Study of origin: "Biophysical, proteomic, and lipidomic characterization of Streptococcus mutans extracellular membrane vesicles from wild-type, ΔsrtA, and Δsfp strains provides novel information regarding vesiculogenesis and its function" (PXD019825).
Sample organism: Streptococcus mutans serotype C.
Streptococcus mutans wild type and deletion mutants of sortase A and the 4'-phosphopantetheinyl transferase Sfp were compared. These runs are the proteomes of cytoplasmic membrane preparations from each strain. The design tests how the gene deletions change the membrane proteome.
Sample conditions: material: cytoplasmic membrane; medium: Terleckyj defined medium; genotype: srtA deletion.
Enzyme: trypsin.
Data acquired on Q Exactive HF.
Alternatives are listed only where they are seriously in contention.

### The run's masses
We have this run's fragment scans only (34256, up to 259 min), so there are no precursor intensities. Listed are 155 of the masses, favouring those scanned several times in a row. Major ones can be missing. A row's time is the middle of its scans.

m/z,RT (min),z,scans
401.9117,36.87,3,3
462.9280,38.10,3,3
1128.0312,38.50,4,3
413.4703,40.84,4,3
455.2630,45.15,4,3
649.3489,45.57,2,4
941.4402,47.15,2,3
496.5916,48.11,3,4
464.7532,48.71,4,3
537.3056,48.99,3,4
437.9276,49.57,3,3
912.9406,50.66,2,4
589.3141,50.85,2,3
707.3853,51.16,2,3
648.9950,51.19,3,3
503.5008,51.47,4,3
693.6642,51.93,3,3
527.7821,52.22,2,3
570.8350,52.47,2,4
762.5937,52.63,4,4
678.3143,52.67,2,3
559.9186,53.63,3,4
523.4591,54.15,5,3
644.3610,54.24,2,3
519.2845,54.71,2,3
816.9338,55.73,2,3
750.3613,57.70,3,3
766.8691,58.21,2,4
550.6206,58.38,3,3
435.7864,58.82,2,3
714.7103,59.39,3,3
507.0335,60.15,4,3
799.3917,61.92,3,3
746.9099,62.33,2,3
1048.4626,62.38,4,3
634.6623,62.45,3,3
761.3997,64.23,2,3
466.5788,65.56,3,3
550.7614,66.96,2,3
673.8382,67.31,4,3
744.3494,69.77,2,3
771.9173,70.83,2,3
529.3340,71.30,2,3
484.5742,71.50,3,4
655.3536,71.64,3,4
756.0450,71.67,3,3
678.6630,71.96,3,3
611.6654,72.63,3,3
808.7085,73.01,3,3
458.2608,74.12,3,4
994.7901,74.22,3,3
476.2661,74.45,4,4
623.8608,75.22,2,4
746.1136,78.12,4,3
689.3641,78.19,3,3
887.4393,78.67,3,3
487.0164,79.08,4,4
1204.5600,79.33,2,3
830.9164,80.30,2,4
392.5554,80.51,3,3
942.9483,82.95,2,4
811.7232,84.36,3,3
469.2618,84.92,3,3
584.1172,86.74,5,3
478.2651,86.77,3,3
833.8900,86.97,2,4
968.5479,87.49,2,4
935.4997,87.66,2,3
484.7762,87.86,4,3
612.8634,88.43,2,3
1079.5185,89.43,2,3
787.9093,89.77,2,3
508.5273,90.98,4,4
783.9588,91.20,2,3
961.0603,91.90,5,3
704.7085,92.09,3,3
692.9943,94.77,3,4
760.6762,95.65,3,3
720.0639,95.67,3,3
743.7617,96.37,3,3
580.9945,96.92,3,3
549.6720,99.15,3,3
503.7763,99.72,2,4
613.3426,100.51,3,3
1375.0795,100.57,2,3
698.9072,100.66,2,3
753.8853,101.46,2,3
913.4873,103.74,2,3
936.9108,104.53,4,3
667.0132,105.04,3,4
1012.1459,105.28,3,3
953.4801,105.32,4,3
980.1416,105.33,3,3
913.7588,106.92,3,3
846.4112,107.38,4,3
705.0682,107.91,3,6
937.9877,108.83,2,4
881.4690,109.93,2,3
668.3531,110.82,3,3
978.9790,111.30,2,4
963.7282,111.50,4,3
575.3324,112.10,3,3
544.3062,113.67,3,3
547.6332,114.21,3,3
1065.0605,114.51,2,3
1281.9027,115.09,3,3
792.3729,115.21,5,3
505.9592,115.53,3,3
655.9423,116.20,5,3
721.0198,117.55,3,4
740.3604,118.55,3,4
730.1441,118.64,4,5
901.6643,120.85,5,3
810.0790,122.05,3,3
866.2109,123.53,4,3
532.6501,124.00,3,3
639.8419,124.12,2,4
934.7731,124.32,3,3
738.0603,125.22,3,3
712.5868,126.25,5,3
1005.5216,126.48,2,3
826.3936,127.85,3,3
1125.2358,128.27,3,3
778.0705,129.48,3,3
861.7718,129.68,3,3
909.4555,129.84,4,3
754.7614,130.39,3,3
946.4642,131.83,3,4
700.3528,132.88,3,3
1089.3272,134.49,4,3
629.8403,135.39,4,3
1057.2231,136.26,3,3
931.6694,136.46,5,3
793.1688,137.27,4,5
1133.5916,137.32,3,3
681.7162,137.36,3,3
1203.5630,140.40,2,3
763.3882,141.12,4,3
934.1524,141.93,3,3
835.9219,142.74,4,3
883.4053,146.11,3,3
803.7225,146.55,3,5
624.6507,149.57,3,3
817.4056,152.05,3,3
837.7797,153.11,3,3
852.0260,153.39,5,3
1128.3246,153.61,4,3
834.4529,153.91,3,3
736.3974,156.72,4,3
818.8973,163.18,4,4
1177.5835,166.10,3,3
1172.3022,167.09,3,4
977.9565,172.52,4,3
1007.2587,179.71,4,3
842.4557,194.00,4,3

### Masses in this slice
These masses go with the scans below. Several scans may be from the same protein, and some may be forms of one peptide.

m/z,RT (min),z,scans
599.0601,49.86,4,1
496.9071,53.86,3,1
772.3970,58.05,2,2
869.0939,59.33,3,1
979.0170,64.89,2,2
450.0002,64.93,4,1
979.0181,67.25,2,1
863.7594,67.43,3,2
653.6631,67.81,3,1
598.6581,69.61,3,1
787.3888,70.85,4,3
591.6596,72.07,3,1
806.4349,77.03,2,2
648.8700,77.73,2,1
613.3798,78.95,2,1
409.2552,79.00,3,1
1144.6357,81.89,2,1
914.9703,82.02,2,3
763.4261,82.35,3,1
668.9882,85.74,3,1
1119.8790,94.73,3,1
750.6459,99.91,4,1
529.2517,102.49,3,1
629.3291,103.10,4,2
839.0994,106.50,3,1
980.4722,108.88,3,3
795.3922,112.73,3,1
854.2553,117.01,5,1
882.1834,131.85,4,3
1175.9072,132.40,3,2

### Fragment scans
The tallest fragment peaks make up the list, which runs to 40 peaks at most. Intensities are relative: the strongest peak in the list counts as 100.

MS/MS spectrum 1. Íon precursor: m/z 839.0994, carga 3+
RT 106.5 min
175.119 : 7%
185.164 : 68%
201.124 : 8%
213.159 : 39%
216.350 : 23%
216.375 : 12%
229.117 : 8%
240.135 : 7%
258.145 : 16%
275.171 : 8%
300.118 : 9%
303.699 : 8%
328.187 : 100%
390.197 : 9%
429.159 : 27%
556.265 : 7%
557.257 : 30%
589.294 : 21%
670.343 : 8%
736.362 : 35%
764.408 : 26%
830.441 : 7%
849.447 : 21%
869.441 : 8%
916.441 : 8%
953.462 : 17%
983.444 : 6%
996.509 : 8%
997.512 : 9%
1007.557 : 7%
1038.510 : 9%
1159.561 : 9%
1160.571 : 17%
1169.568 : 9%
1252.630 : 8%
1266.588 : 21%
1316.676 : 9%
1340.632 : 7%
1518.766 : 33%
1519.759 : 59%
Marked peaks: 275.17 [y2], 390.20 [y3], 589.29 [y5], 736.36 [y6], 849.45 [y7], 996.51 [y8], 213.16 [b2], 328.19 [b3], 1518.77 [b13], 258.15 [y2-NH3], 185.16 [a2], 201.12 [int ID-CO], 229.12 [int ID], 300.12 [int PSD], 997.51 [y8 M+1], 1519.76 [b13 M+1]
Call: VIDLPSDQKPYVYFIFAQDQK selected as M+1
Chance of being right: 65%
Alternatives: VIDLPSDQ[Deamidated]KPYVYFIFAQDQK (prob. 20%)

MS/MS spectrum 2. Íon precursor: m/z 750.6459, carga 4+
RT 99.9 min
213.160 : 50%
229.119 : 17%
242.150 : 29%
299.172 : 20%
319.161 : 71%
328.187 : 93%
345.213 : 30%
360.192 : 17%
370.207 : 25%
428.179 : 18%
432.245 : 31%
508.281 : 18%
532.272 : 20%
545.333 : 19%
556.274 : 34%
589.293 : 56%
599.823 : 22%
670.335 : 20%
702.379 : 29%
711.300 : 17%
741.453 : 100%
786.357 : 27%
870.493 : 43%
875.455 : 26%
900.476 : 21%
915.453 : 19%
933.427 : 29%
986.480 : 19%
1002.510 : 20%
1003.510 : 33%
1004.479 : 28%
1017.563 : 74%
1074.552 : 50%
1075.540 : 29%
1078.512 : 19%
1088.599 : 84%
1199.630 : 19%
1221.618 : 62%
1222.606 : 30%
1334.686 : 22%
Marked peaks: 875.46 [y7], 1003.51 [y8], 1074.55 [y9], 1221.62 [y10], 1334.69 [y11], 1002.51 [y16++], 213.16 [b2], 328.19 [b3], 986.48 [y8-NH3], 1222.61 [y20-H2O++], 360.19 [int PYV], 428.18 [int PSDQ], 556.27 [int PSDQK]
Call: VIDLPSDQKPYVYFIFAQDQKDLQ[Deamidated]K
Chance of being right: 50%
Alternatives: VIDLPSDQKPYVYFIFAQDQ[Deamidated]KDLQK (prob. 35%)

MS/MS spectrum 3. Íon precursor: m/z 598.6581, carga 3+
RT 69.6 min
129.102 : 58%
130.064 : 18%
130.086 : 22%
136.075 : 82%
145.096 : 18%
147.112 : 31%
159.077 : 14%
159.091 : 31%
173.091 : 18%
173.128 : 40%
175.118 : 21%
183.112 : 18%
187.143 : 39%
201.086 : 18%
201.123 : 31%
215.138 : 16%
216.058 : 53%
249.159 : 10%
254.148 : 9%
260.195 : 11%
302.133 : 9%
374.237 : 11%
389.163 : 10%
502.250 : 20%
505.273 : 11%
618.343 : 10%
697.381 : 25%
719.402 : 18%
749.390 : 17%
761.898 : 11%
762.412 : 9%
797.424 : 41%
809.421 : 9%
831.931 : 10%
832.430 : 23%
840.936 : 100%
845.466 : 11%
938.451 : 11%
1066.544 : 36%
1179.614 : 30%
Marked peaks: 147.11 [y1], 260.20 [y2], 374.24 [y3], 938.45 [y8], 1066.54 [y9], 1179.61 [y10], 697.38 [y12++], 761.90 [y13++], 797.42 [y14++], 840.94 [y15++], 201.12 [b2], 502.25 [b5], 129.10 [y1-H2O], 130.09 [y1-NH3], 831.93 [y15-H2O++], 832.43 [y15-NH3++], 183.11 [b2-H2O], 254.15 [b3-H2O], 173.13 [a2], 159.08 [int SA], 173.09 [int AE-CO], 187.14 [int TI-CO], 201.09 [int AE], 215.14 [int TI], 302.13 [int AET], 389.16 [int SAET]
Call: ISAETIIKEQGLDNLK with a sodium ion in place of a proton (+21.982 Da) (unlocalised)
Chance of being right: 90%
Alternatives: -

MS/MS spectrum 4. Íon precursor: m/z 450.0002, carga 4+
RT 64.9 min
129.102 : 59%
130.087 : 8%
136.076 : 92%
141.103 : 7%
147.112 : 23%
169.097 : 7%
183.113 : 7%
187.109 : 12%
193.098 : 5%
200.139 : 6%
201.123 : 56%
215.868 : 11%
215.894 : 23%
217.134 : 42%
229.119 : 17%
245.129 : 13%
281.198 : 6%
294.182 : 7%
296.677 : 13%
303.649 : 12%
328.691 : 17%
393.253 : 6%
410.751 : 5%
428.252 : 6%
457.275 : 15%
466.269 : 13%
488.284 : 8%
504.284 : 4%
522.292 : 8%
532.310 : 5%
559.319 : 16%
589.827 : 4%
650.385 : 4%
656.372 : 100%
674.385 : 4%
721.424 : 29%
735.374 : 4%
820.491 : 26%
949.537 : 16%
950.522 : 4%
Marked peaks: 147.11 [y1], 294.18 [y2], 393.25 [y3], 522.29 [y4], 650.39 [y5], 721.42 [y6], 820.49 [y7], 410.75 [y7++], 949.54 [y8], 457.28 [b5], 735.37 [b7], 129.10 [y1-H2O], 130.09 [y1-NH3], 504.28 [y4-H2O], 466.27 [y8-H2O++], 169.10 [b2-NH3], 281.20 [b3-H2O], 141.10 [b3-H2O++], 428.25 [int EVAK], 136.08 [imm. Y]
Call: GKLTGYDIEVAKEVFK
Chance of being right: 99%
Alternatives: -

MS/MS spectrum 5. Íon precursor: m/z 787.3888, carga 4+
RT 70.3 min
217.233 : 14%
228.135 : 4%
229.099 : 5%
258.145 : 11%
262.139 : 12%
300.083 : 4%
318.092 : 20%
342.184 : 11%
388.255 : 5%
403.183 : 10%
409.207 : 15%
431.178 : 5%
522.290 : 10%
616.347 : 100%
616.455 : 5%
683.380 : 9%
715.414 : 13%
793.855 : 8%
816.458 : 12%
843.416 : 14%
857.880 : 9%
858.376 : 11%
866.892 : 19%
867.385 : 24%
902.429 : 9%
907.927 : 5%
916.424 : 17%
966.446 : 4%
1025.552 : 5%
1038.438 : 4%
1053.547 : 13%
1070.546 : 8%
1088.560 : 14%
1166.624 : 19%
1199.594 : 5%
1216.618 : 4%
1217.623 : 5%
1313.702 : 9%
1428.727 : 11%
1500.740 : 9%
Marked peaks: 388.26 [y3], 616.35 [y5], 715.41 [y6], 816.46 [y7], 1088.56 [y10], 1216.62 [y11], 318.09 [b3], 431.18 [b4], 1038.44 [b9], 866.89 [b16++], 916.42 [b17++], 1500.74 [b28++], 258.15 [y2-NH3], 1070.55 [y10-H2O], 1199.59 [y11-NH3], 300.08 [b3-H2O], 793.86 [b15-H2O++], 857.88 [b16-H2O++], 858.38 [b16-NH3++], 907.93 [b17-NH3++], 403.18 [a4], 228.14 [int QV], 229.10 [int PM], 342.18 [int PML], 1217.62 [y11 M+1]
Call: DSDIKSYNDIAGHSTQVVQGNTTVPMLQK
Chance of being right: 90%
Alternatives: -

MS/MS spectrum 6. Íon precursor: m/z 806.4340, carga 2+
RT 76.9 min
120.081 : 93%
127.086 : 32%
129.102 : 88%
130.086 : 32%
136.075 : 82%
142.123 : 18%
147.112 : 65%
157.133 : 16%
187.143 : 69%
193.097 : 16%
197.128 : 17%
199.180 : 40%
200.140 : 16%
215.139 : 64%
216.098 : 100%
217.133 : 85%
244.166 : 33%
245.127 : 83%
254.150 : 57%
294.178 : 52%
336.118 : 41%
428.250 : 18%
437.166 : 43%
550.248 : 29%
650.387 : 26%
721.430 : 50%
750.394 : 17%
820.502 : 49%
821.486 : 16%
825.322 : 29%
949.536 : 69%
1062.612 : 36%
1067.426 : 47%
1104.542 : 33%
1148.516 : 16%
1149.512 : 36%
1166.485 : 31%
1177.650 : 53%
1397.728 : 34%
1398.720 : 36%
Against scan 4, this peptide measures about 185.12 Da lighter. The peaks in common include scan 4's y1, y2, y5, y6, y7 and y8. Shifted by that mass: that scan's b7 to 550.25 (b5 here).
Marked peaks: 147.11 [y1], 294.18 [y2], 650.39 [y5], 721.43 [y6], 820.50 [y7], 949.54 [y8], 1062.61 [y9], 1177.65 [y10], 1397.73 [y12], 215.14 [b2], 550.25 [b5], 129.10 [y1-H2O], 130.09 [y1-NH3], 197.13 [b2-H2O], 254.15 [b3-H2O], 187.14 [a2], 244.17 [a3], 200.14 [int AK], 336.12 [int GYD], 428.25 [int EVAK], 437.17 [int TGYD], 120.08 [imm. F], 136.08 [imm. Y], 1398.72 [y12 M+1]
Call: LTGYDIEVAKEVFK
Chance of being right: 99%
Alternatives: -

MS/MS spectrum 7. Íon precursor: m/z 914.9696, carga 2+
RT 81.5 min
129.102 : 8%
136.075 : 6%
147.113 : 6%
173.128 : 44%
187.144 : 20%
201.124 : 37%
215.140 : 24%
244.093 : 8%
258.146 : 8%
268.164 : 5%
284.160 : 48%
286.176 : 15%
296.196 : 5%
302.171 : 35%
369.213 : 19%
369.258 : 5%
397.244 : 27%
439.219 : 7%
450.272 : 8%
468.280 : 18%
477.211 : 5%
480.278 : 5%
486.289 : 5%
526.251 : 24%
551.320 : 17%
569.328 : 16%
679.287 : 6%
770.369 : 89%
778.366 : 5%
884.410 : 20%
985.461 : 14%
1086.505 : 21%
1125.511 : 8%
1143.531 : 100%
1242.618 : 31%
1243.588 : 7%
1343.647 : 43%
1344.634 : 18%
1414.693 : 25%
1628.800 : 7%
Marked peaks: 147.11 [y1], 439.22 [y3], 526.25 [y4], 770.37 [y6], 884.41 [y7], 985.46 [y8], 1086.51 [y9], 1143.53 [y10], 1343.65 [y12], 1414.69 [y13], 1628.80 [y15], 201.12 [b2], 302.17 [b3], 486.29 [b5], 129.10 [y1-H2O], 258.15 [y2-H2O], 1125.51 [y10-H2O], 284.16 [b3-H2O], 397.24 [b4-H2O], 468.28 [b5-H2O], 569.33 [b6-H2O], 173.13 [a2], 187.14 [int TL-CO], 215.14 [int TL], 268.16 [int TLA-H2O], 286.18 [int TLA], 136.08 [imm. Y]
Call: TVTLATVGTTNPFSYEK
Chance of being right: 99%
Alternatives: -

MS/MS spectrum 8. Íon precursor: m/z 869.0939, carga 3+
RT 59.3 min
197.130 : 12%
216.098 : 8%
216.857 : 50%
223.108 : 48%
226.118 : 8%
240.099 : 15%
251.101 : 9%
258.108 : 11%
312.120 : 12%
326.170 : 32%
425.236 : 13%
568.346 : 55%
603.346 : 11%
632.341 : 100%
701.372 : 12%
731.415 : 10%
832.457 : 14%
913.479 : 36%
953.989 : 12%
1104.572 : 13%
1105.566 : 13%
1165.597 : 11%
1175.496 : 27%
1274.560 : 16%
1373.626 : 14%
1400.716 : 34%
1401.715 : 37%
Marked peaks: 632.34 [y5], 731.42 [y6], 832.46 [y7], 1104.57 [y10], 251.10 [b2], 1175.50 [b11], 1274.56 [b12], 1373.63 [b13], 568.35 [y5-CH4SO], 223.11 [a2], 1105.57 [y10 M+1]
Call: SYN[Deamidated]DIAGHSTQVVQGNTTVPM[Oxidation]LQK
Chance of being right: 55%
Alternatives: SYNDIAGHSTQ[Deamidated]VVQGNTTVPM[Oxidation]LQK (prob. 25%)

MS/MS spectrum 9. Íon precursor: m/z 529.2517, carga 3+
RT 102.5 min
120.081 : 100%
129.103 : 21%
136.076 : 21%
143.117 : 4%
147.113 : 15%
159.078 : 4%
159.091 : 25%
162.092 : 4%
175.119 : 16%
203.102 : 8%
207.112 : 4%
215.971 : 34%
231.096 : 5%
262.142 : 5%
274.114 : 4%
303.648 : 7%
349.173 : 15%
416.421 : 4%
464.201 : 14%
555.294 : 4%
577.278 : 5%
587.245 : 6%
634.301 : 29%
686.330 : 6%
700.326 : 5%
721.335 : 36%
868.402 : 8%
Marked peaks: 147.11 [y1], 262.14 [y2], 349.17 [y3], 464.20 [y4], 577.28 [y5], 634.30 [y6], 721.34 [y7], 868.40 [y8], 231.10 [b2], 129.10 [y1-H2O], 587.25 [b5-H2O], 700.33 [b6-H2O], 203.10 [a2], 120.08 [imm. F], 159.09 [imm. W]
Call: TEWTSIFSGLDSDK
Chance of being right: 99%
Alternatives: -

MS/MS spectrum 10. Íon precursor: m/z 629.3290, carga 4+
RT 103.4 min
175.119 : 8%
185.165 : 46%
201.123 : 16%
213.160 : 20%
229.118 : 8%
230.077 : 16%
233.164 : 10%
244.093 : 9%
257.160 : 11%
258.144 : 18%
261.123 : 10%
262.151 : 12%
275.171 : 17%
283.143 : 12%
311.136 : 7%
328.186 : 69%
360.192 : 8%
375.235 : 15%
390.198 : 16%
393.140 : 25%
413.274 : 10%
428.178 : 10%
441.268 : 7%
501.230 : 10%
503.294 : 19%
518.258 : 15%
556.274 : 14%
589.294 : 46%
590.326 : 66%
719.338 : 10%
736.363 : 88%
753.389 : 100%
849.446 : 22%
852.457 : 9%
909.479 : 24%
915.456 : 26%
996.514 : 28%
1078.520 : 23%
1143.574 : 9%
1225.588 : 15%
Marked peaks: 275.17 [y2], 390.20 [y3], 518.26 [y4], 589.29 [y5], 736.36 [y6], 849.45 [y7], 996.51 [y8], 213.16 [b2], 328.19 [b3], 441.27 [b4], 257.16 [y2-H2O], 258.14 [y2-NH3], 501.23 [y4-NH3], 719.34 [y6-NH3], 185.17 [a2], 413.27 [a4], 201.12 [int ID-CO], 229.12 [int ID], 244.09 [int DQ], 261.12 [int PY], 283.14 [int YF-CO], 311.14 [int YF], 360.19 [int PYV], 428.18 [int PSDQ], 556.27 [int PSDQK]
Call: VIDLPSDQKPYVYFIFAQDQK
Chance of being right: 99%
Alternatives: -

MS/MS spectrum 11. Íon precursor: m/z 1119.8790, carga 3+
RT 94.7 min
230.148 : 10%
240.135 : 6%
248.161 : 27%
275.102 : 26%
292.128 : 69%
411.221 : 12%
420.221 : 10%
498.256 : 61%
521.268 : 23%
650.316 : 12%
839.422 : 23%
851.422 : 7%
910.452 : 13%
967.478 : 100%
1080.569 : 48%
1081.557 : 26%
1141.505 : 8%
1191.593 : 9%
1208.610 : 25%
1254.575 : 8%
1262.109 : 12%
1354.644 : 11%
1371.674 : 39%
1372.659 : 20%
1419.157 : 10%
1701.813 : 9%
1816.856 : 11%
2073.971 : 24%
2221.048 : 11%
Marked peaks: 248.16 [y2], 411.22 [y3], 498.26 [y4], 839.42 [y7], 910.45 [y8], 967.48 [y9], 1080.57 [y10], 1208.61 [y11], 1701.81 [y15], 851.42 [y15++], 1816.86 [y16], 2073.97 [y19], 2221.05 [y20], 1354.64 [y24++], 1419.16 [y25++], 292.13 [b2], 420.22 [b3], 521.27 [b4], 650.32 [b5], 1371.67 [b11], 230.15 [y2-H2O], 1191.59 [y11-NH3], 275.10 [b2-NH3]
Call: YQKTEWTSIFSGLDSDKYQIGANNISYTK
Chance of being right: 99%
Alternatives: -

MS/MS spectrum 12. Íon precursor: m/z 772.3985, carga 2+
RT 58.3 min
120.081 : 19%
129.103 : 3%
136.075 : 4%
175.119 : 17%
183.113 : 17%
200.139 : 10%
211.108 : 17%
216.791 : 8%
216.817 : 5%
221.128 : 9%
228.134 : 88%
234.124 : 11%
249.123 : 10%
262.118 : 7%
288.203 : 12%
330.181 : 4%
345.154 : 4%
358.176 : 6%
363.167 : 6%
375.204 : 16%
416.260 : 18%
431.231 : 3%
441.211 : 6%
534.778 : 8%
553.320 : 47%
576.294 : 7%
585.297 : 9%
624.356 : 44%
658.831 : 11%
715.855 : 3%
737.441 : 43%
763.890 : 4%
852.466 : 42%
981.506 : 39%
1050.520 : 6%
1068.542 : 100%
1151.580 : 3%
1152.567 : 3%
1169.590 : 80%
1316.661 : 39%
Marked peaks: 175.12 [y1], 288.20 [y2], 416.26 [y3], 553.32 [y4], 624.36 [y5], 737.44 [y6], 852.47 [y7], 981.51 [y8], 1068.54 [y9], 534.78 [y9++], 1169.59 [y10], 585.30 [y10++], 1316.66 [y11], 658.83 [y11++], 715.86 [y12++], 228.13 [b2], 375.20 [b3], 1151.58 [y10-H2O], 1152.57 [y10-NH3], 576.29 [y10-H2O++], 211.11 [b2-NH3], 358.18 [b3-NH3], 200.14 [a2], 763.89 [precursor-NH3++], 221.13 [int FT-CO], 234.12 [int NF-CO], 249.12 [int FT], 262.12 [int NF], 345.15 [int NFT-H2O], 363.17 [int NFT], 120.08 [imm. F]
Call: LNFTSEDLAHQIR
Chance of being right: 99%
Alternatives: -

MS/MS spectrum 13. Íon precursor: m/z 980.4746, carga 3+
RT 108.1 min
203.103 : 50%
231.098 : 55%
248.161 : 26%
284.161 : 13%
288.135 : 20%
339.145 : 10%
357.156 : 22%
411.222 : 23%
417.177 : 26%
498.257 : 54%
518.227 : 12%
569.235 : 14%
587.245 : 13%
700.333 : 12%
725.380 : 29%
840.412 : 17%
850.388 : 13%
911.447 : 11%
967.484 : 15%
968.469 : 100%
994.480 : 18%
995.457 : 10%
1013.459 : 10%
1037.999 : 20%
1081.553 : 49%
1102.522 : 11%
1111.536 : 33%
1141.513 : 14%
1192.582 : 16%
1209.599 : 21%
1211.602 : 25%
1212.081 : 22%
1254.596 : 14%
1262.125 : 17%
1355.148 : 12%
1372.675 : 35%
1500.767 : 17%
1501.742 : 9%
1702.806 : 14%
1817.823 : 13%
Compared with scan 11, the neutral mass is about 418.21 Da lighter. Recurring here: that scan's y2, y3 and y4.
Marked peaks: 248.16 [y2], 411.22 [y3], 498.26 [y4], 725.38 [y6], 840.41 [y7], 911.45 [y8], 968.47 [y9], 1081.55 [y10], 1209.60 [y11], 1372.68 [y12], 1500.77 [y13], 1702.81 [y15], 994.48 [y18++], 1038.00 [y19++], 1111.54 [y20++], 1211.60 [y22++], 1262.13 [y23++], 1355.15 [y24++], 231.10 [b2], 417.18 [b3], 518.23 [b4], 1192.58 [y11-NH3], 1102.52 [y20-H2O++], 587.25 [b5-H2O], 700.33 [b6-H2O], 203.10 [a2], 288.14 [int WT]
Call: TEWTSIFSGLDSDKYQIGAN[Deamidated]NISYTK
Chance of being right: 95%
Alternatives: -

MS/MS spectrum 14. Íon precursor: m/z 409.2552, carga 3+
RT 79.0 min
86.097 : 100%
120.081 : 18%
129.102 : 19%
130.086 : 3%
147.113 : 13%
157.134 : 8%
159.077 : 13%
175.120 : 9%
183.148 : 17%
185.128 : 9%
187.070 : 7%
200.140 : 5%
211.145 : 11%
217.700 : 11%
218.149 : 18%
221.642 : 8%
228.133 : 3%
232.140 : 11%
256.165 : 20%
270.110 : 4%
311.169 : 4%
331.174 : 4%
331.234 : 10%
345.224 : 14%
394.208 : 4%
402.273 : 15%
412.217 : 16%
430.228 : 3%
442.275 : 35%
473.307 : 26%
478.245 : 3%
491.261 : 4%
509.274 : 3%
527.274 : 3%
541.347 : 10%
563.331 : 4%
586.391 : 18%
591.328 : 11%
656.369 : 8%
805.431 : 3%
Marked peaks: 147.11 [y1], 218.15 [y2], 331.23 [y3], 402.27 [y4], 473.31 [y5], 586.39 [y6], 228.13 [b2], 430.23 [b4], 527.27 [b5], 129.10 [y1-H2O], 130.09 [y1-NH3], 311.17 [b3-H2O], 412.22 [b4-H2O], 509.27 [b5-H2O], 200.14 [a2], 157.13 [int LA-CO], 183.15 [int PI-CO], 185.13 [int LA], 211.15 [int PI], 256.17 [int LAA], 86.10 [imm. L/I]
Call: INTTPILAALAK
Chance of being right: 99%
Alternatives: -
Likely also present: KWYIVDATDVPLGR (4+), giving 175.12 [y1], 232.14 [y2], 345.22 [y3], 442.28 [y4], 478.25 [b3], 541.35 [y5], 591.33 [b4], 656.37 [y6]

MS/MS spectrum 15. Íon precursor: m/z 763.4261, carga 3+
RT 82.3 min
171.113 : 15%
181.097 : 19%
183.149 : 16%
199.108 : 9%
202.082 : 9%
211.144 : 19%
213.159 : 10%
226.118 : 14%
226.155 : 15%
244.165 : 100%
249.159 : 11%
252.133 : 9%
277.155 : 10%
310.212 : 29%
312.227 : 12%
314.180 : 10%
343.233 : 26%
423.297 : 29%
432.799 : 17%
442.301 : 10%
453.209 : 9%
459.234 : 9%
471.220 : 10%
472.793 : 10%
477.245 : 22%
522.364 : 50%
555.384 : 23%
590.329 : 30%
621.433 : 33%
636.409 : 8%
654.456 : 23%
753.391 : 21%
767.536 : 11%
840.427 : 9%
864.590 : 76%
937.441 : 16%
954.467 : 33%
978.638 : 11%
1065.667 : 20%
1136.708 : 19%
Marked peaks: 244.17 [y2], 343.23 [y3], 442.30 [y4], 555.38 [y5], 654.46 [y6], 767.54 [y7], 864.59 [y8], 432.80 [y8++], 978.64 [y9], 1065.67 [y10], 1136.71 [y11], 314.18 [b3], 477.25 [b4], 590.33 [b5], 753.39 [b6], 840.43 [b7], 954.47 [b8], 226.16 [y2-H2O], 459.23 [b4-H2O], 937.44 [b8-NH3], 171.11 [int PT-CO], 181.10 [int PT-H2O], 183.15 [int PL-CO], 199.11 [int PT], 202.08 [int SN], 211.14 [int PL], 213.16 [int LV], 249.16 [int YL-CO], 277.16 [int YL], 310.21 [int PLV], 312.23 [int VLV], 423.30 [int PLVL], 471.22 [int PTASN], 522.36 [int PLVLV], 621.43 [int PLVLVV]
Call: ANKYLYSNPTASNPLVLVVPK
Chance of being right: 99%
Alternatives: -

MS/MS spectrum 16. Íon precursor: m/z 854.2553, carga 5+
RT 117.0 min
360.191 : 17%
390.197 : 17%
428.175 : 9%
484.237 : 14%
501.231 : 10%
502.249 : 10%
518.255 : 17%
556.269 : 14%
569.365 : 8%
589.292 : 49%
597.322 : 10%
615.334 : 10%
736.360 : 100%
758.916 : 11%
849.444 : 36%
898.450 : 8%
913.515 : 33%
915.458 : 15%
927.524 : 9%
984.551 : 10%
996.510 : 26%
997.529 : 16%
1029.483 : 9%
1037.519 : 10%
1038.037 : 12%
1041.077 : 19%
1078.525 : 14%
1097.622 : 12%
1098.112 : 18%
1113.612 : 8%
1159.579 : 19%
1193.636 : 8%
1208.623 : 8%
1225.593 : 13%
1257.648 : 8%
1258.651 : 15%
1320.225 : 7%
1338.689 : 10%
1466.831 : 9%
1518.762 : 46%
Against scan 10, this peptide measures about 1752.95 Da heavier. Shared peaks include scan 10's y3, y4, y5, y6, y7 and y8.
Marked peaks: 390.20 [y3], 518.26 [y4], 589.29 [y5], 736.36 [y6], 849.44 [y7], 996.51 [y8], 1159.58 [y9], 1258.65 [y10], 1518.76 [y12], 1037.52 [y17++], 1257.65 [y21++], 502.25 [b5], 615.33 [b6], 1113.61 [b10], 1041.08 [b19++], 1097.62 [b20++], 501.23 [y4-NH3], 484.24 [b5-H2O], 597.32 [b6-H2O], 360.19 [int PYV], 428.18 [int PSDQ], 556.27 [int PSDQK]
Call: ISAETIIKEQGLDNLKVIDLPSDQKPYVYFIFAQDQK
Chance of being right: 90%
Alternatives: -

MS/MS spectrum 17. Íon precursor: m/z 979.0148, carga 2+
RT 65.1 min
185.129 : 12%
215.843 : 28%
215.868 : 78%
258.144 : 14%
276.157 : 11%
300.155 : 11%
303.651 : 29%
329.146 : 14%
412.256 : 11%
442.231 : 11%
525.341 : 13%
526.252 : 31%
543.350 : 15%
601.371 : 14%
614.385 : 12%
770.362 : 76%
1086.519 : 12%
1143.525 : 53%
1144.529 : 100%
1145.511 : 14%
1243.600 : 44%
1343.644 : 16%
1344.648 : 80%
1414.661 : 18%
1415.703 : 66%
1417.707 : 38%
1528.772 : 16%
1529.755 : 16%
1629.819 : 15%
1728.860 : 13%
Against scan 7, this peptide measures about 128.09 Da heavier. The peaks in common include scan 7's y4, y6, y9, y10 and y12. Moved by the same mass: that scan's b5 to 614.39 (b6 here).
Marked peaks: 276.16 [y2], 526.25 [y4], 770.36 [y6], 1086.52 [y9], 1143.53 [y10], 1343.64 [y12], 1414.66 [y13], 543.35 [b5], 614.39 [b6], 258.14 [y2-H2O], 412.26 [b4-H2O], 525.34 [b5-H2O]
Call: KTVTLATVGTTNPFSYEK
Chance of being right: 90%
Alternatives: -

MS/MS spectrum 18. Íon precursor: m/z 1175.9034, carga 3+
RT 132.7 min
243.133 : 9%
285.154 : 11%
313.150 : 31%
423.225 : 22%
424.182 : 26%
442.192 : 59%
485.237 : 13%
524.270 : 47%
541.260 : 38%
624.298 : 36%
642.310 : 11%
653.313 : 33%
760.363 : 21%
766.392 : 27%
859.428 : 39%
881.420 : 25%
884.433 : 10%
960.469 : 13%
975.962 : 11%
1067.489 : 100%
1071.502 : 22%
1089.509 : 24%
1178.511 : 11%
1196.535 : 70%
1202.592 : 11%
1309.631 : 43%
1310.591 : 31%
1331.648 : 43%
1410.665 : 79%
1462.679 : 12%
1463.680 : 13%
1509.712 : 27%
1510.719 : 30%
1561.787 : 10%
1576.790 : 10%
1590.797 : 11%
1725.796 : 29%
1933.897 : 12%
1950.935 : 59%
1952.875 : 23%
Marked peaks: 423.23 [y3], 524.27 [y4], 653.31 [y5], 766.39 [y6], 881.42 [y7], 1067.49 [y9], 1196.54 [y10], 1309.63 [y11], 1410.67 [y12], 1509.71 [y13], 1725.80 [y15], 1950.94 [y17], 975.96 [y17++], 285.15 [b4], 485.24 [b6], 760.36 [b8], 859.43 [b9], 960.47 [b10], 1089.51 [b11], 1202.59 [b12], 1331.65 [b13], 1462.68 [b14], 1178.51 [y10-H2O], 1933.90 [y17-NH3], 1071.50 [b11-H2O], 243.13 [int EL], 313.15 [int PQS], 442.19 [int PQSE], 541.26 [int PQSEV], 642.31 [int PQSEVT], 1463.68 [b14 M+1], 1510.72 [y13 M+1]
Call: AGGVAEFQVTELEMIPQSEVTLEGEDLETFEK
Chance of being right: 99%
Alternatives: -

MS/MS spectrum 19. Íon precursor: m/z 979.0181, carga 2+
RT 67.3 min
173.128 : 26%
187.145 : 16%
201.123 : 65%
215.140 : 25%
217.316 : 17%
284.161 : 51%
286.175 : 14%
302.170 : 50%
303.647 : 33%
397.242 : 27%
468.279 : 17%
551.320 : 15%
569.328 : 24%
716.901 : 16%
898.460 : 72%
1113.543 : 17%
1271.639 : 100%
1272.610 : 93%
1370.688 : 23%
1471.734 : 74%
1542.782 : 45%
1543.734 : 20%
Relative to scan 7, this peptide measures about 128.10 Da heavier. Shared peaks include that scan's b2 and b3. Moved by the same mass: scan 7's y6 to 898.46 (y7 here), y8 to 1113.54 (y9 here), y10 to 1271.64 (y11 here), y12 to 1471.73 (y13 here), y13 to 1542.78 (y14 here).
Marked peaks: 898.46 [y7], 1113.54 [y9], 1271.64 [y11], 1370.69 [y12], 1471.73 [y13], 1542.78 [y14], 201.12 [b2], 302.17 [b3], 284.16 [b3-H2O], 397.24 [b4-H2O], 468.28 [b5-H2O], 569.33 [b6-H2O], 173.13 [a2], 187.15 [int TL-CO], 215.14 [int TL], 286.18 [int TLA]
Call: TVTLATVGTTNPFSYEKK
Chance of being right: 90%
Alternatives: -

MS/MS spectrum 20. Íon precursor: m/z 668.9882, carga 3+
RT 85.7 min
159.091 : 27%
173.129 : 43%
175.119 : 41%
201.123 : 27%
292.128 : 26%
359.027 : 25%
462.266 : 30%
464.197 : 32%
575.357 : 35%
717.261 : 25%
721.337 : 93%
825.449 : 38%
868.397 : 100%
Compared with scan 9, the neutral mass is about 419.21 Da heavier. The peaks in common include that scan's y4, y7 and y8.
Marked peaks: 464.20 [y4], 721.34 [y7], 868.40 [y8], 292.13 [b2], 173.13 [int SI-CO], 201.12 [int SI], 159.09 [imm. W]
Call: YQKTEWTSIFSGLDSDK
Chance of being right: 90%
Alternatives: -

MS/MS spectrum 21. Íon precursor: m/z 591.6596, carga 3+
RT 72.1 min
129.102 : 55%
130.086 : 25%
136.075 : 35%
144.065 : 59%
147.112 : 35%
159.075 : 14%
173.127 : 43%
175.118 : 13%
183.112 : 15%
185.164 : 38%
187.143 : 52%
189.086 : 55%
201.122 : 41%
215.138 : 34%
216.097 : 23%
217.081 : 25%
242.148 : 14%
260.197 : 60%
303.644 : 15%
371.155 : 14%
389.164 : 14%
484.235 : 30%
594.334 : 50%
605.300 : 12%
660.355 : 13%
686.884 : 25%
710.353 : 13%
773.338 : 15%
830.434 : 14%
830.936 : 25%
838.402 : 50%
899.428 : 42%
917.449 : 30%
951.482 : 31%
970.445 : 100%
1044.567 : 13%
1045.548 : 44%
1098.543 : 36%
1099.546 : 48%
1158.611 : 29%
Compared with scan 3, the neutral mass is about 21.00 Da lighter. Shared peaks include scan 3's b2, y1 and y2. Shifted by that mass, divided by the ion's charge: that scan's y8 to 917.45, y9 to 1045.55, y12++ to 686.88, y15++ to 830.43.
Marked peaks: 147.11 [y1], 260.20 [y2], 660.36 [y6], 917.45 [y8], 1045.55 [y9], 686.88 [y12++], 830.43 [y15++], 201.12 [b2], 129.10 [y1-H2O], 130.09 [y1-NH3], 183.11 [b2-H2O], 484.24 [b5-H2O], 173.13 [a2], 389.16 [int SAET], 830.94 [y15++ M+1]
Call: ISAETIIKEQGLDN[Deamidated]LK
Chance of being right: 98%
Alternatives: -

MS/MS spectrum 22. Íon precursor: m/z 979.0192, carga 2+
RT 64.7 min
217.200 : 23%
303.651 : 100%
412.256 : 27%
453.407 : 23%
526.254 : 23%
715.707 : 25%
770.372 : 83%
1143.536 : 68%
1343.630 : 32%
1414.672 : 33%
Same precursor as scan 17 and at about the same time. Recurring here: scan 17's y4, y6, y10, y12 and y13.
Marked peaks: 526.25 [y4], 770.37 [y6], 1143.54 [y10], 1343.63 [y12], 1414.67 [y13], 412.26 [b4-H2O]
Call: KTVTLATVGTTNPFSYEK
Chance of being right: 90%
Alternatives: -

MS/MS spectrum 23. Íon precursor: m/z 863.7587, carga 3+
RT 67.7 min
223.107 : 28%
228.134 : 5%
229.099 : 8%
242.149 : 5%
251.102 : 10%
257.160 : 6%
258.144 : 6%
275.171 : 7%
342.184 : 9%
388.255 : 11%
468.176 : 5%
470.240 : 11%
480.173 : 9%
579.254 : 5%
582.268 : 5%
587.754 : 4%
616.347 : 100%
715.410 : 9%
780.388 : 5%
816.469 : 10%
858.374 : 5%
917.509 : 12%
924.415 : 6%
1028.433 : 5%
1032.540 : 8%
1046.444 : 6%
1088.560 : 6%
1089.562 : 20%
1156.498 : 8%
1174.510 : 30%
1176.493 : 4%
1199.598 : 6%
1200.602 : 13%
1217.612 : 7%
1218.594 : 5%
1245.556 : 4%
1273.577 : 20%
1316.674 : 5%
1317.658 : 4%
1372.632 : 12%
Against scan 5, the neutral mass is about 557.27 Da lighter. The peaks in common include scan 5's y3, y5, y6 and y7.
Marked peaks: 275.17 [y2], 388.26 [y3], 616.35 [y5], 715.41 [y6], 816.47 [y7], 917.51 [y8], 1032.54 [y9], 1089.56 [y10], 1217.61 [y11], 1316.67 [y12], 780.39 [y22+++], 251.10 [b2], 480.17 [b4], 858.37 [b8], 1046.44 [b10], 1174.51 [b11], 587.75 [b11++], 1273.58 [b12], 1372.63 [b13], 257.16 [y2-H2O], 258.14 [y2-NH3], 1199.60 [y11-H2O], 1200.60 [y11-NH3], 1028.43 [b10-H2O], 1156.50 [b11-H2O], 579.25 [b11-NH3++], 223.11 [a2], 228.13 [int QV], 229.10 [int PM], 242.15 [int LQ], 342.18 [int PML], 470.24 [int PMLQ]
Call: SYNDIAGHSTQVVQGN[Deamidated]TTVPMLQK
Chance of being right: 98%
Alternatives: -

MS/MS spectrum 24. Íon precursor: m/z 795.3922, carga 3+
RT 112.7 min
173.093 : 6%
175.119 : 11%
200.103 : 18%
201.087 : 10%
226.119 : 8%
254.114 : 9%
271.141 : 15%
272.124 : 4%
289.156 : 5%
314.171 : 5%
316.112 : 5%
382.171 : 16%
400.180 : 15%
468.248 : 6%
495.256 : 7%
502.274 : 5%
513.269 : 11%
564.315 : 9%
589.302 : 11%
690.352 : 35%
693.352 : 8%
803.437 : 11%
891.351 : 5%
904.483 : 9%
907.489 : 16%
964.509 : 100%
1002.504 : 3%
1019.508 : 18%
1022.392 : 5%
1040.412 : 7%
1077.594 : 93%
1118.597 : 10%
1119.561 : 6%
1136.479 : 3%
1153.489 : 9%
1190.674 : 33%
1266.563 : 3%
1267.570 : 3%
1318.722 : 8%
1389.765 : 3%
Marked peaks: 175.12 [y1], 289.16 [y2], 502.27 [y4], 589.30 [y5], 690.35 [y6], 803.44 [y7], 904.48 [y8], 1019.51 [y9], 1118.60 [y10], 1040.41 [b10], 1153.49 [b11], 1266.56 [b12], 1002.50 [y9-NH3], 891.35 [b9-H2O], 1022.39 [b10-H2O], 1136.48 [b11-NH3], 1267.57 [b12 M+1]
Call: YEGFGPNGSMIIVDTLTSNVNR
Chance of being right: 99%
Alternatives: -

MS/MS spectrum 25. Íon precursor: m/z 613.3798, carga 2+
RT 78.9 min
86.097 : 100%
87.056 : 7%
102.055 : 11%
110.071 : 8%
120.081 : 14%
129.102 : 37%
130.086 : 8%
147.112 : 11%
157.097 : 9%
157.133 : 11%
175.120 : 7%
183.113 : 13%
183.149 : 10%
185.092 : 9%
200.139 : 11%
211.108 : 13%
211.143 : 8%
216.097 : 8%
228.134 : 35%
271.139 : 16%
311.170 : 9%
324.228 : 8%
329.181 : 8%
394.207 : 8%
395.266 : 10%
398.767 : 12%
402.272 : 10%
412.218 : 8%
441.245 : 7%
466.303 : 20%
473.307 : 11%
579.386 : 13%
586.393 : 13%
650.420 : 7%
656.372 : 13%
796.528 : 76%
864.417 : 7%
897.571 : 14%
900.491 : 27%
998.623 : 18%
The same neutral mass as scan 14, in a different charge state and at about the same time. Recurring here: that scan's b2, y1, y4, y5 and y6.
Marked peaks: 147.11 [y1], 402.27 [y4], 473.31 [y5], 586.39 [y6], 796.53 [y8], 398.77 [y8++], 897.57 [y9], 998.62 [y10], 228.13 [b2], 329.18 [b3], 129.10 [y1-H2O], 130.09 [y1-NH3], 211.11 [b2-NH3], 311.17 [b3-H2O], 412.22 [b4-H2O], 200.14 [a2], 183.15 [int PI-CO], 211.14 [int PI], 216.10 [int NT], 324.23 [int PIL], 395.27 [int PILA], 466.30 [int PILAA], 579.39 [int PILAAL], 86.10 [imm. L/I], 87.06 [imm. N]
Call: INTTPILAALAK
Chance of being right: 99%
Alternatives: -

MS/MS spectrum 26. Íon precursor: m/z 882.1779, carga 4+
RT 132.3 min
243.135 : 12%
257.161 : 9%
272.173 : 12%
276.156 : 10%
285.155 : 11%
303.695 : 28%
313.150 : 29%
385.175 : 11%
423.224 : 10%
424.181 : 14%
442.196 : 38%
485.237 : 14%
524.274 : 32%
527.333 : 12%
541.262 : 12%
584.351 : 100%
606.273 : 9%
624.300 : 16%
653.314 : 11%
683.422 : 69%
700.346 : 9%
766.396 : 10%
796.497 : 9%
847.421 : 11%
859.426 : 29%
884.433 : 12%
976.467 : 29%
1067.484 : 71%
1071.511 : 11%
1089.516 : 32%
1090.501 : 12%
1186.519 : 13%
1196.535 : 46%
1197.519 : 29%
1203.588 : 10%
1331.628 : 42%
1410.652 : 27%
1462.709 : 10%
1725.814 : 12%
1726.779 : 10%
Same neutral mass as scan 18, at another charge and at about the same time. The peaks in common include that scan's y3, y4, y5, y6, y9, y10, y12 and y15.
Marked peaks: 276.16 [y2], 423.22 [y3], 524.27 [y4], 653.31 [y5], 766.40 [y6], 1067.48 [y9], 1196.54 [y10], 1410.65 [y12], 1725.81 [y15], 285.16 [b4], 485.24 [b6], 859.43 [b9], 1089.52 [b11], 1331.63 [b13], 1462.71 [b14], 1071.51 [b11-H2O], 257.16 [a4], 243.14 [int EL], 313.15 [int PQS], 442.20 [int PQSE], 541.26 [int PQSEV]
Call: AGGVAEFQVTELEMIPQSEVTLEGEDLETFEK
Chance of being right: 90%
Alternatives: -

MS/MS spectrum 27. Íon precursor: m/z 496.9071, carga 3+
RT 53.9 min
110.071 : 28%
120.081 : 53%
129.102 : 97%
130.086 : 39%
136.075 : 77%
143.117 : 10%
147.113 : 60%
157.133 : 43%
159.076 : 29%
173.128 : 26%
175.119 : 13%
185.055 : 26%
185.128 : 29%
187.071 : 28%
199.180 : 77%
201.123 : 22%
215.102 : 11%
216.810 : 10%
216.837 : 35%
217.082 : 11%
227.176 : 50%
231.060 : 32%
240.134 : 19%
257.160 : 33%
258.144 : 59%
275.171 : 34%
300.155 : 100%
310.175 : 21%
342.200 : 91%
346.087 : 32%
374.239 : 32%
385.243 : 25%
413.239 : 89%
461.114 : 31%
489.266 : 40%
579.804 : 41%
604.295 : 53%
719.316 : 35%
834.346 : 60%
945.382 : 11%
Marked peaks: 147.11 [y1], 275.17 [y2], 374.24 [y3], 489.27 [y4], 604.30 [y5], 719.32 [y6], 834.35 [y7], 227.18 [b2], 342.20 [b3], 413.24 [b4], 129.10 [y1-H2O], 130.09 [y1-NH3], 257.16 [y2-H2O], 258.14 [y2-NH3], 945.38 [y8-H2O], 199.18 [a2], 385.24 [a4], 157.13 [int AL-CO], 159.08 [int DA-CO], 185.13 [int AL], 187.07 [int DA], 215.10 [int DV], 231.06 [int DD], 300.16 [int IDA], 346.09 [int DDD], 461.11 [int DDDD]
Call: LIDALEDDDDVQK
Chance of being right: 99%
Alternatives: -

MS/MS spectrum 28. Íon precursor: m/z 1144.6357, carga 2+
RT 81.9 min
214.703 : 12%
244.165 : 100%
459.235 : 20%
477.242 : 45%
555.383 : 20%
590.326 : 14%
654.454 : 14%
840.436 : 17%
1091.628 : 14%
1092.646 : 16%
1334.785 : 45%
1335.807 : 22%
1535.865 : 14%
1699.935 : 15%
The same neutral mass as scan 15, in a different charge state and at about the same time. Recurring here: that scan's b4, b5, y2, y5 and y6.
Marked peaks: 244.17 [y2], 555.38 [y5], 654.45 [y6], 1334.79 [y13], 1535.87 [y15], 477.24 [b4], 590.33 [b5], 459.24 [b4-H2O]
Call: ANKYLYSNPTASNPLVLVVPK
Chance of being right: 90%
Alternatives: -

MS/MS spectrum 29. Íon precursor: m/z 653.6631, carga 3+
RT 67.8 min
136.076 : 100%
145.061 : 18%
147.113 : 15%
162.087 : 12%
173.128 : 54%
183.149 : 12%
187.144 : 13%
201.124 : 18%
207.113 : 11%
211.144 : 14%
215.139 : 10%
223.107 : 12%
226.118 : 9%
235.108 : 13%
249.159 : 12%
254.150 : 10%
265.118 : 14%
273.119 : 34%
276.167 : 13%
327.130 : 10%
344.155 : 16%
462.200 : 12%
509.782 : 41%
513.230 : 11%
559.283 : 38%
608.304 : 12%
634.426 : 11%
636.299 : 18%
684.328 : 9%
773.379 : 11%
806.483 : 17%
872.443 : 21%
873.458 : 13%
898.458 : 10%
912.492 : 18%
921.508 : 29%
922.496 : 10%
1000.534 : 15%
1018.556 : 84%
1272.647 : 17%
Marked peaks: 147.11 [y1], 634.43 [y5], 806.48 [y7], 921.51 [y8], 1018.56 [y9], 509.78 [y9++], 145.06 [b2], 273.12 [b3], 344.16 [b4], 327.13 [b4-NH3], 207.11 [int AY-CO], 235.11 [int AY], 265.12 [int TY], 513.23 [int PN[Deamidated]GDK], 136.08 [imm. Y]
Call: SGQAYIGTYPN[Deamidated]GDKIFVK
Chance of being right: 90%
Alternatives: -

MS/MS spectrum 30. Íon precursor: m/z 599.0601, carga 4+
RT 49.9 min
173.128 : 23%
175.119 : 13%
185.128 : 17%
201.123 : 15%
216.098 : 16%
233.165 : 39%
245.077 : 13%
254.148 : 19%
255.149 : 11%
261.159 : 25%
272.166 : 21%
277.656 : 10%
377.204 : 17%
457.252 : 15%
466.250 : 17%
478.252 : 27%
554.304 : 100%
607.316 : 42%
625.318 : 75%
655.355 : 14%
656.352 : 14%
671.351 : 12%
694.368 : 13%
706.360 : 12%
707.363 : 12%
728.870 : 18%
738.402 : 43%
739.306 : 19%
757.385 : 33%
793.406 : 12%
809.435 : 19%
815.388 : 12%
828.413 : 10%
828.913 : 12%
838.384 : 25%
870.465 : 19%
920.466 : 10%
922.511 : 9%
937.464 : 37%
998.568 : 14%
Marked peaks: 175.12 [y1]
Call: HENNQVKLNFTSEDLAHQIR
Chance of being right: 45%
Alternatives: -

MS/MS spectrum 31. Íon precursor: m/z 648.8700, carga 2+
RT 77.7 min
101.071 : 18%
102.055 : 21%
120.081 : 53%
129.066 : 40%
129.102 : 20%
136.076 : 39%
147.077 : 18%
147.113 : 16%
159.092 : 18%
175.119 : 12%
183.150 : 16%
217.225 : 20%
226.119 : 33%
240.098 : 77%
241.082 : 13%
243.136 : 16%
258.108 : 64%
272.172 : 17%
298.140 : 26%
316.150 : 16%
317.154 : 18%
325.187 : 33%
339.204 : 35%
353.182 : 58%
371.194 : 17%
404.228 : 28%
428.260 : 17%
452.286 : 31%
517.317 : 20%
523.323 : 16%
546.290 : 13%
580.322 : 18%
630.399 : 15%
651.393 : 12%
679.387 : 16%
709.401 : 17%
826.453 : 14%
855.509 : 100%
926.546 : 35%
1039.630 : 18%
Marked peaks: 147.11 [y1], 404.23 [y3], 517.32 [y4], 630.40 [y5], 855.51 [y7], 428.26 [y7++], 926.55 [y8], 1039.63 [y9], 258.11 [b2], 371.19 [b3], 129.10 [y1-H2O], 240.10 [b2-H2O], 241.08 [b2-NH3], 353.18 [b3-H2O], 102.06 [a1], 226.12 [int PQ], 339.20 [int PQL], 452.29 [int PQLL], 709.40 [int PQLLWA], 101.07 [imm. Q], 159.09 [imm. W]
Call: EQIAPQLLWAK
Chance of being right: 99%
Alternatives: -

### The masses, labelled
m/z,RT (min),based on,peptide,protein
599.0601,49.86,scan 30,HENNQVKLNFTSEDLAHQIR (only a guess),"Amino acid ABC transporter substrate-binding protein (A0AAX1K2E1), if the peptide is right"
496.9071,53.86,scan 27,LIDALEDDDDVQK,SMU_1789c
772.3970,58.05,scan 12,LNFTSEDLAHQIR,Amino acid ABC transporter substrate-binding protein (A0AAX1K2E1)
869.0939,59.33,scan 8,SYN[Deamidated]DIAGHSTQVVQGNTTVPM[Oxidation]LQK (site uncertain),Amino acid ABC transporter substrate-binding protein (A0AAX1K2E1)
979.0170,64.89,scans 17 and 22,KTVTLATVGTTNPFSYEK,Amino acid ABC transporter substrate-binding protein (A0AAX1K2E1)
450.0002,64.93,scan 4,GKLTGYDIEVAKEVFK,Amino acid ABC transporter substrate-binding protein (A0AAX1K2E1)
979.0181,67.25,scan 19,TVTLATVGTTNPFSYEKK,Amino acid ABC transporter substrate-binding protein (A0AAX1K2E1)
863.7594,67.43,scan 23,SYNDIAGHSTQVVQGN[Deamidated]TTVPMLQK,Amino acid ABC transporter substrate-binding protein (A0AAX1K2E1)
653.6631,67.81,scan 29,SGQAYIGTYPN[Deamidated]GDKIFVK,Phosphotransferase family protein (A0AAX1K1D4)
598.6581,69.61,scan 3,ISAETIIKEQGLDNLK with a sodium ion in place of a proton (+21.982 Da); the site is not settled,Amino acid ABC transporter substrate-binding protein (A0AAX1K2E1)
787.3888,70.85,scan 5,DSDIKSYNDIAGHSTQVVQGNTTVPMLQK,Amino acid ABC transporter substrate-binding protein (A0AAX1K2E1)
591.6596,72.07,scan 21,ISAETIIKEQGLDN[Deamidated]LK,Amino acid ABC transporter substrate-binding protein (A0AAX1K2E1)
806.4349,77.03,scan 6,LTGYDIEVAKEVFK,Amino acid ABC transporter substrate-binding protein (A0AAX1K2E1)
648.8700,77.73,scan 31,EQIAPQLLWAK,Phosphotransferase family protein (A0AAX1K1D4)
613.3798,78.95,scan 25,INTTPILAALAK,Phosphotransferase family protein (A0AAX1K1D4)
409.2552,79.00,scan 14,INTTPILAALAK,Phosphotransferase family protein (A0AAX1K1D4)
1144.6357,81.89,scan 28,ANKYLYSNPTASNPLVLVVPK,Amino acid ABC transporter substrate-binding protein (A0AAX1K2E1)
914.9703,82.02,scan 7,TVTLATVGTTNPFSYEK,Amino acid ABC transporter substrate-binding protein (A0AAX1K2E1)
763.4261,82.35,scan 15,ANKYLYSNPTASNPLVLVVPK,Amino acid ABC transporter substrate-binding protein (A0AAX1K2E1)
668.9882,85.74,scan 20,YQKTEWTSIFSGLDSDK,Amino acid ABC transporter substrate-binding protein (A0AAX1K2E1)
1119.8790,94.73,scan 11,YQKTEWTSIFSGLDSDKYQIGANNISYTK,Amino acid ABC transporter substrate-binding protein (A0AAX1K2E1)
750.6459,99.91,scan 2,VIDLPSDQKPYVYFIFAQDQKDLQ[Deamidated]K (site uncertain),Amino acid ABC transporter substrate-binding protein (A0AAX1K2E1)
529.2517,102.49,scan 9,TEWTSIFSGLDSDK,Amino acid ABC transporter substrate-binding protein (A0AAX1K2E1)
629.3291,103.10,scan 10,VIDLPSDQKPYVYFIFAQDQK,Amino acid ABC transporter substrate-binding protein (A0AAX1K2E1)
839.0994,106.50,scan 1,VIDLPSDQKPYVYFIFAQDQK selected as M+1 (uncertain),Amino acid ABC transporter substrate-binding protein (A0AAX1K2E1)
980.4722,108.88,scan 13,TEWTSIFSGLDSDKYQIGAN[Deamidated]NISYTK,Amino acid ABC transporter substrate-binding protein (A0AAX1K2E1)
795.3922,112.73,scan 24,YEGFGPNGSMIIVDTLTSNVNR,SMU_1789c
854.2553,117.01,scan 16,ISAETIIKEQGLDNLKVIDLPSDQKPYVYFIFAQDQK,Amino acid ABC transporter substrate-binding protein (A0AAX1K2E1)
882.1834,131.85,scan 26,AGGVAEFQVTELEMIPQSEVTLEGEDLETFEK,SMU_1789c
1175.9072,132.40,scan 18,AGGVAEFQVTELEMIPQSEVTLEGEDLETFEK,SMU_1789c

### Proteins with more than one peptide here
- Scans 1, 2, 3, 4, 5, 6, 7, 8, 9, 10, 11, 12, 13, 15, 16, 17, 19, 20, 21, 22, 23 and 28: 17 peptides of Amino acid ABC transporter substrate-binding protein (IGS65_008915, A0AAX1K2E1). These scans cover residues 30-64, 73-101, 104-153, 165-177 and 192-232 of its 267 residues. Scan 30 may belong here too.
- Scans 14, 25, 29 and 31: 3 peptides of Phosphotransferase family protein (IGS65_005795, A0AAX1K1D4). These scans cover residues 17-57 of its 260 residues.
- Scans 18, 24, 26 and 27: 3 peptides of Probable transcriptional regulatory protein SMU_1789c (SMU_1789c, Q8DSJ4). These scans cover residues 84-105 and 186-230 of its 238 residues.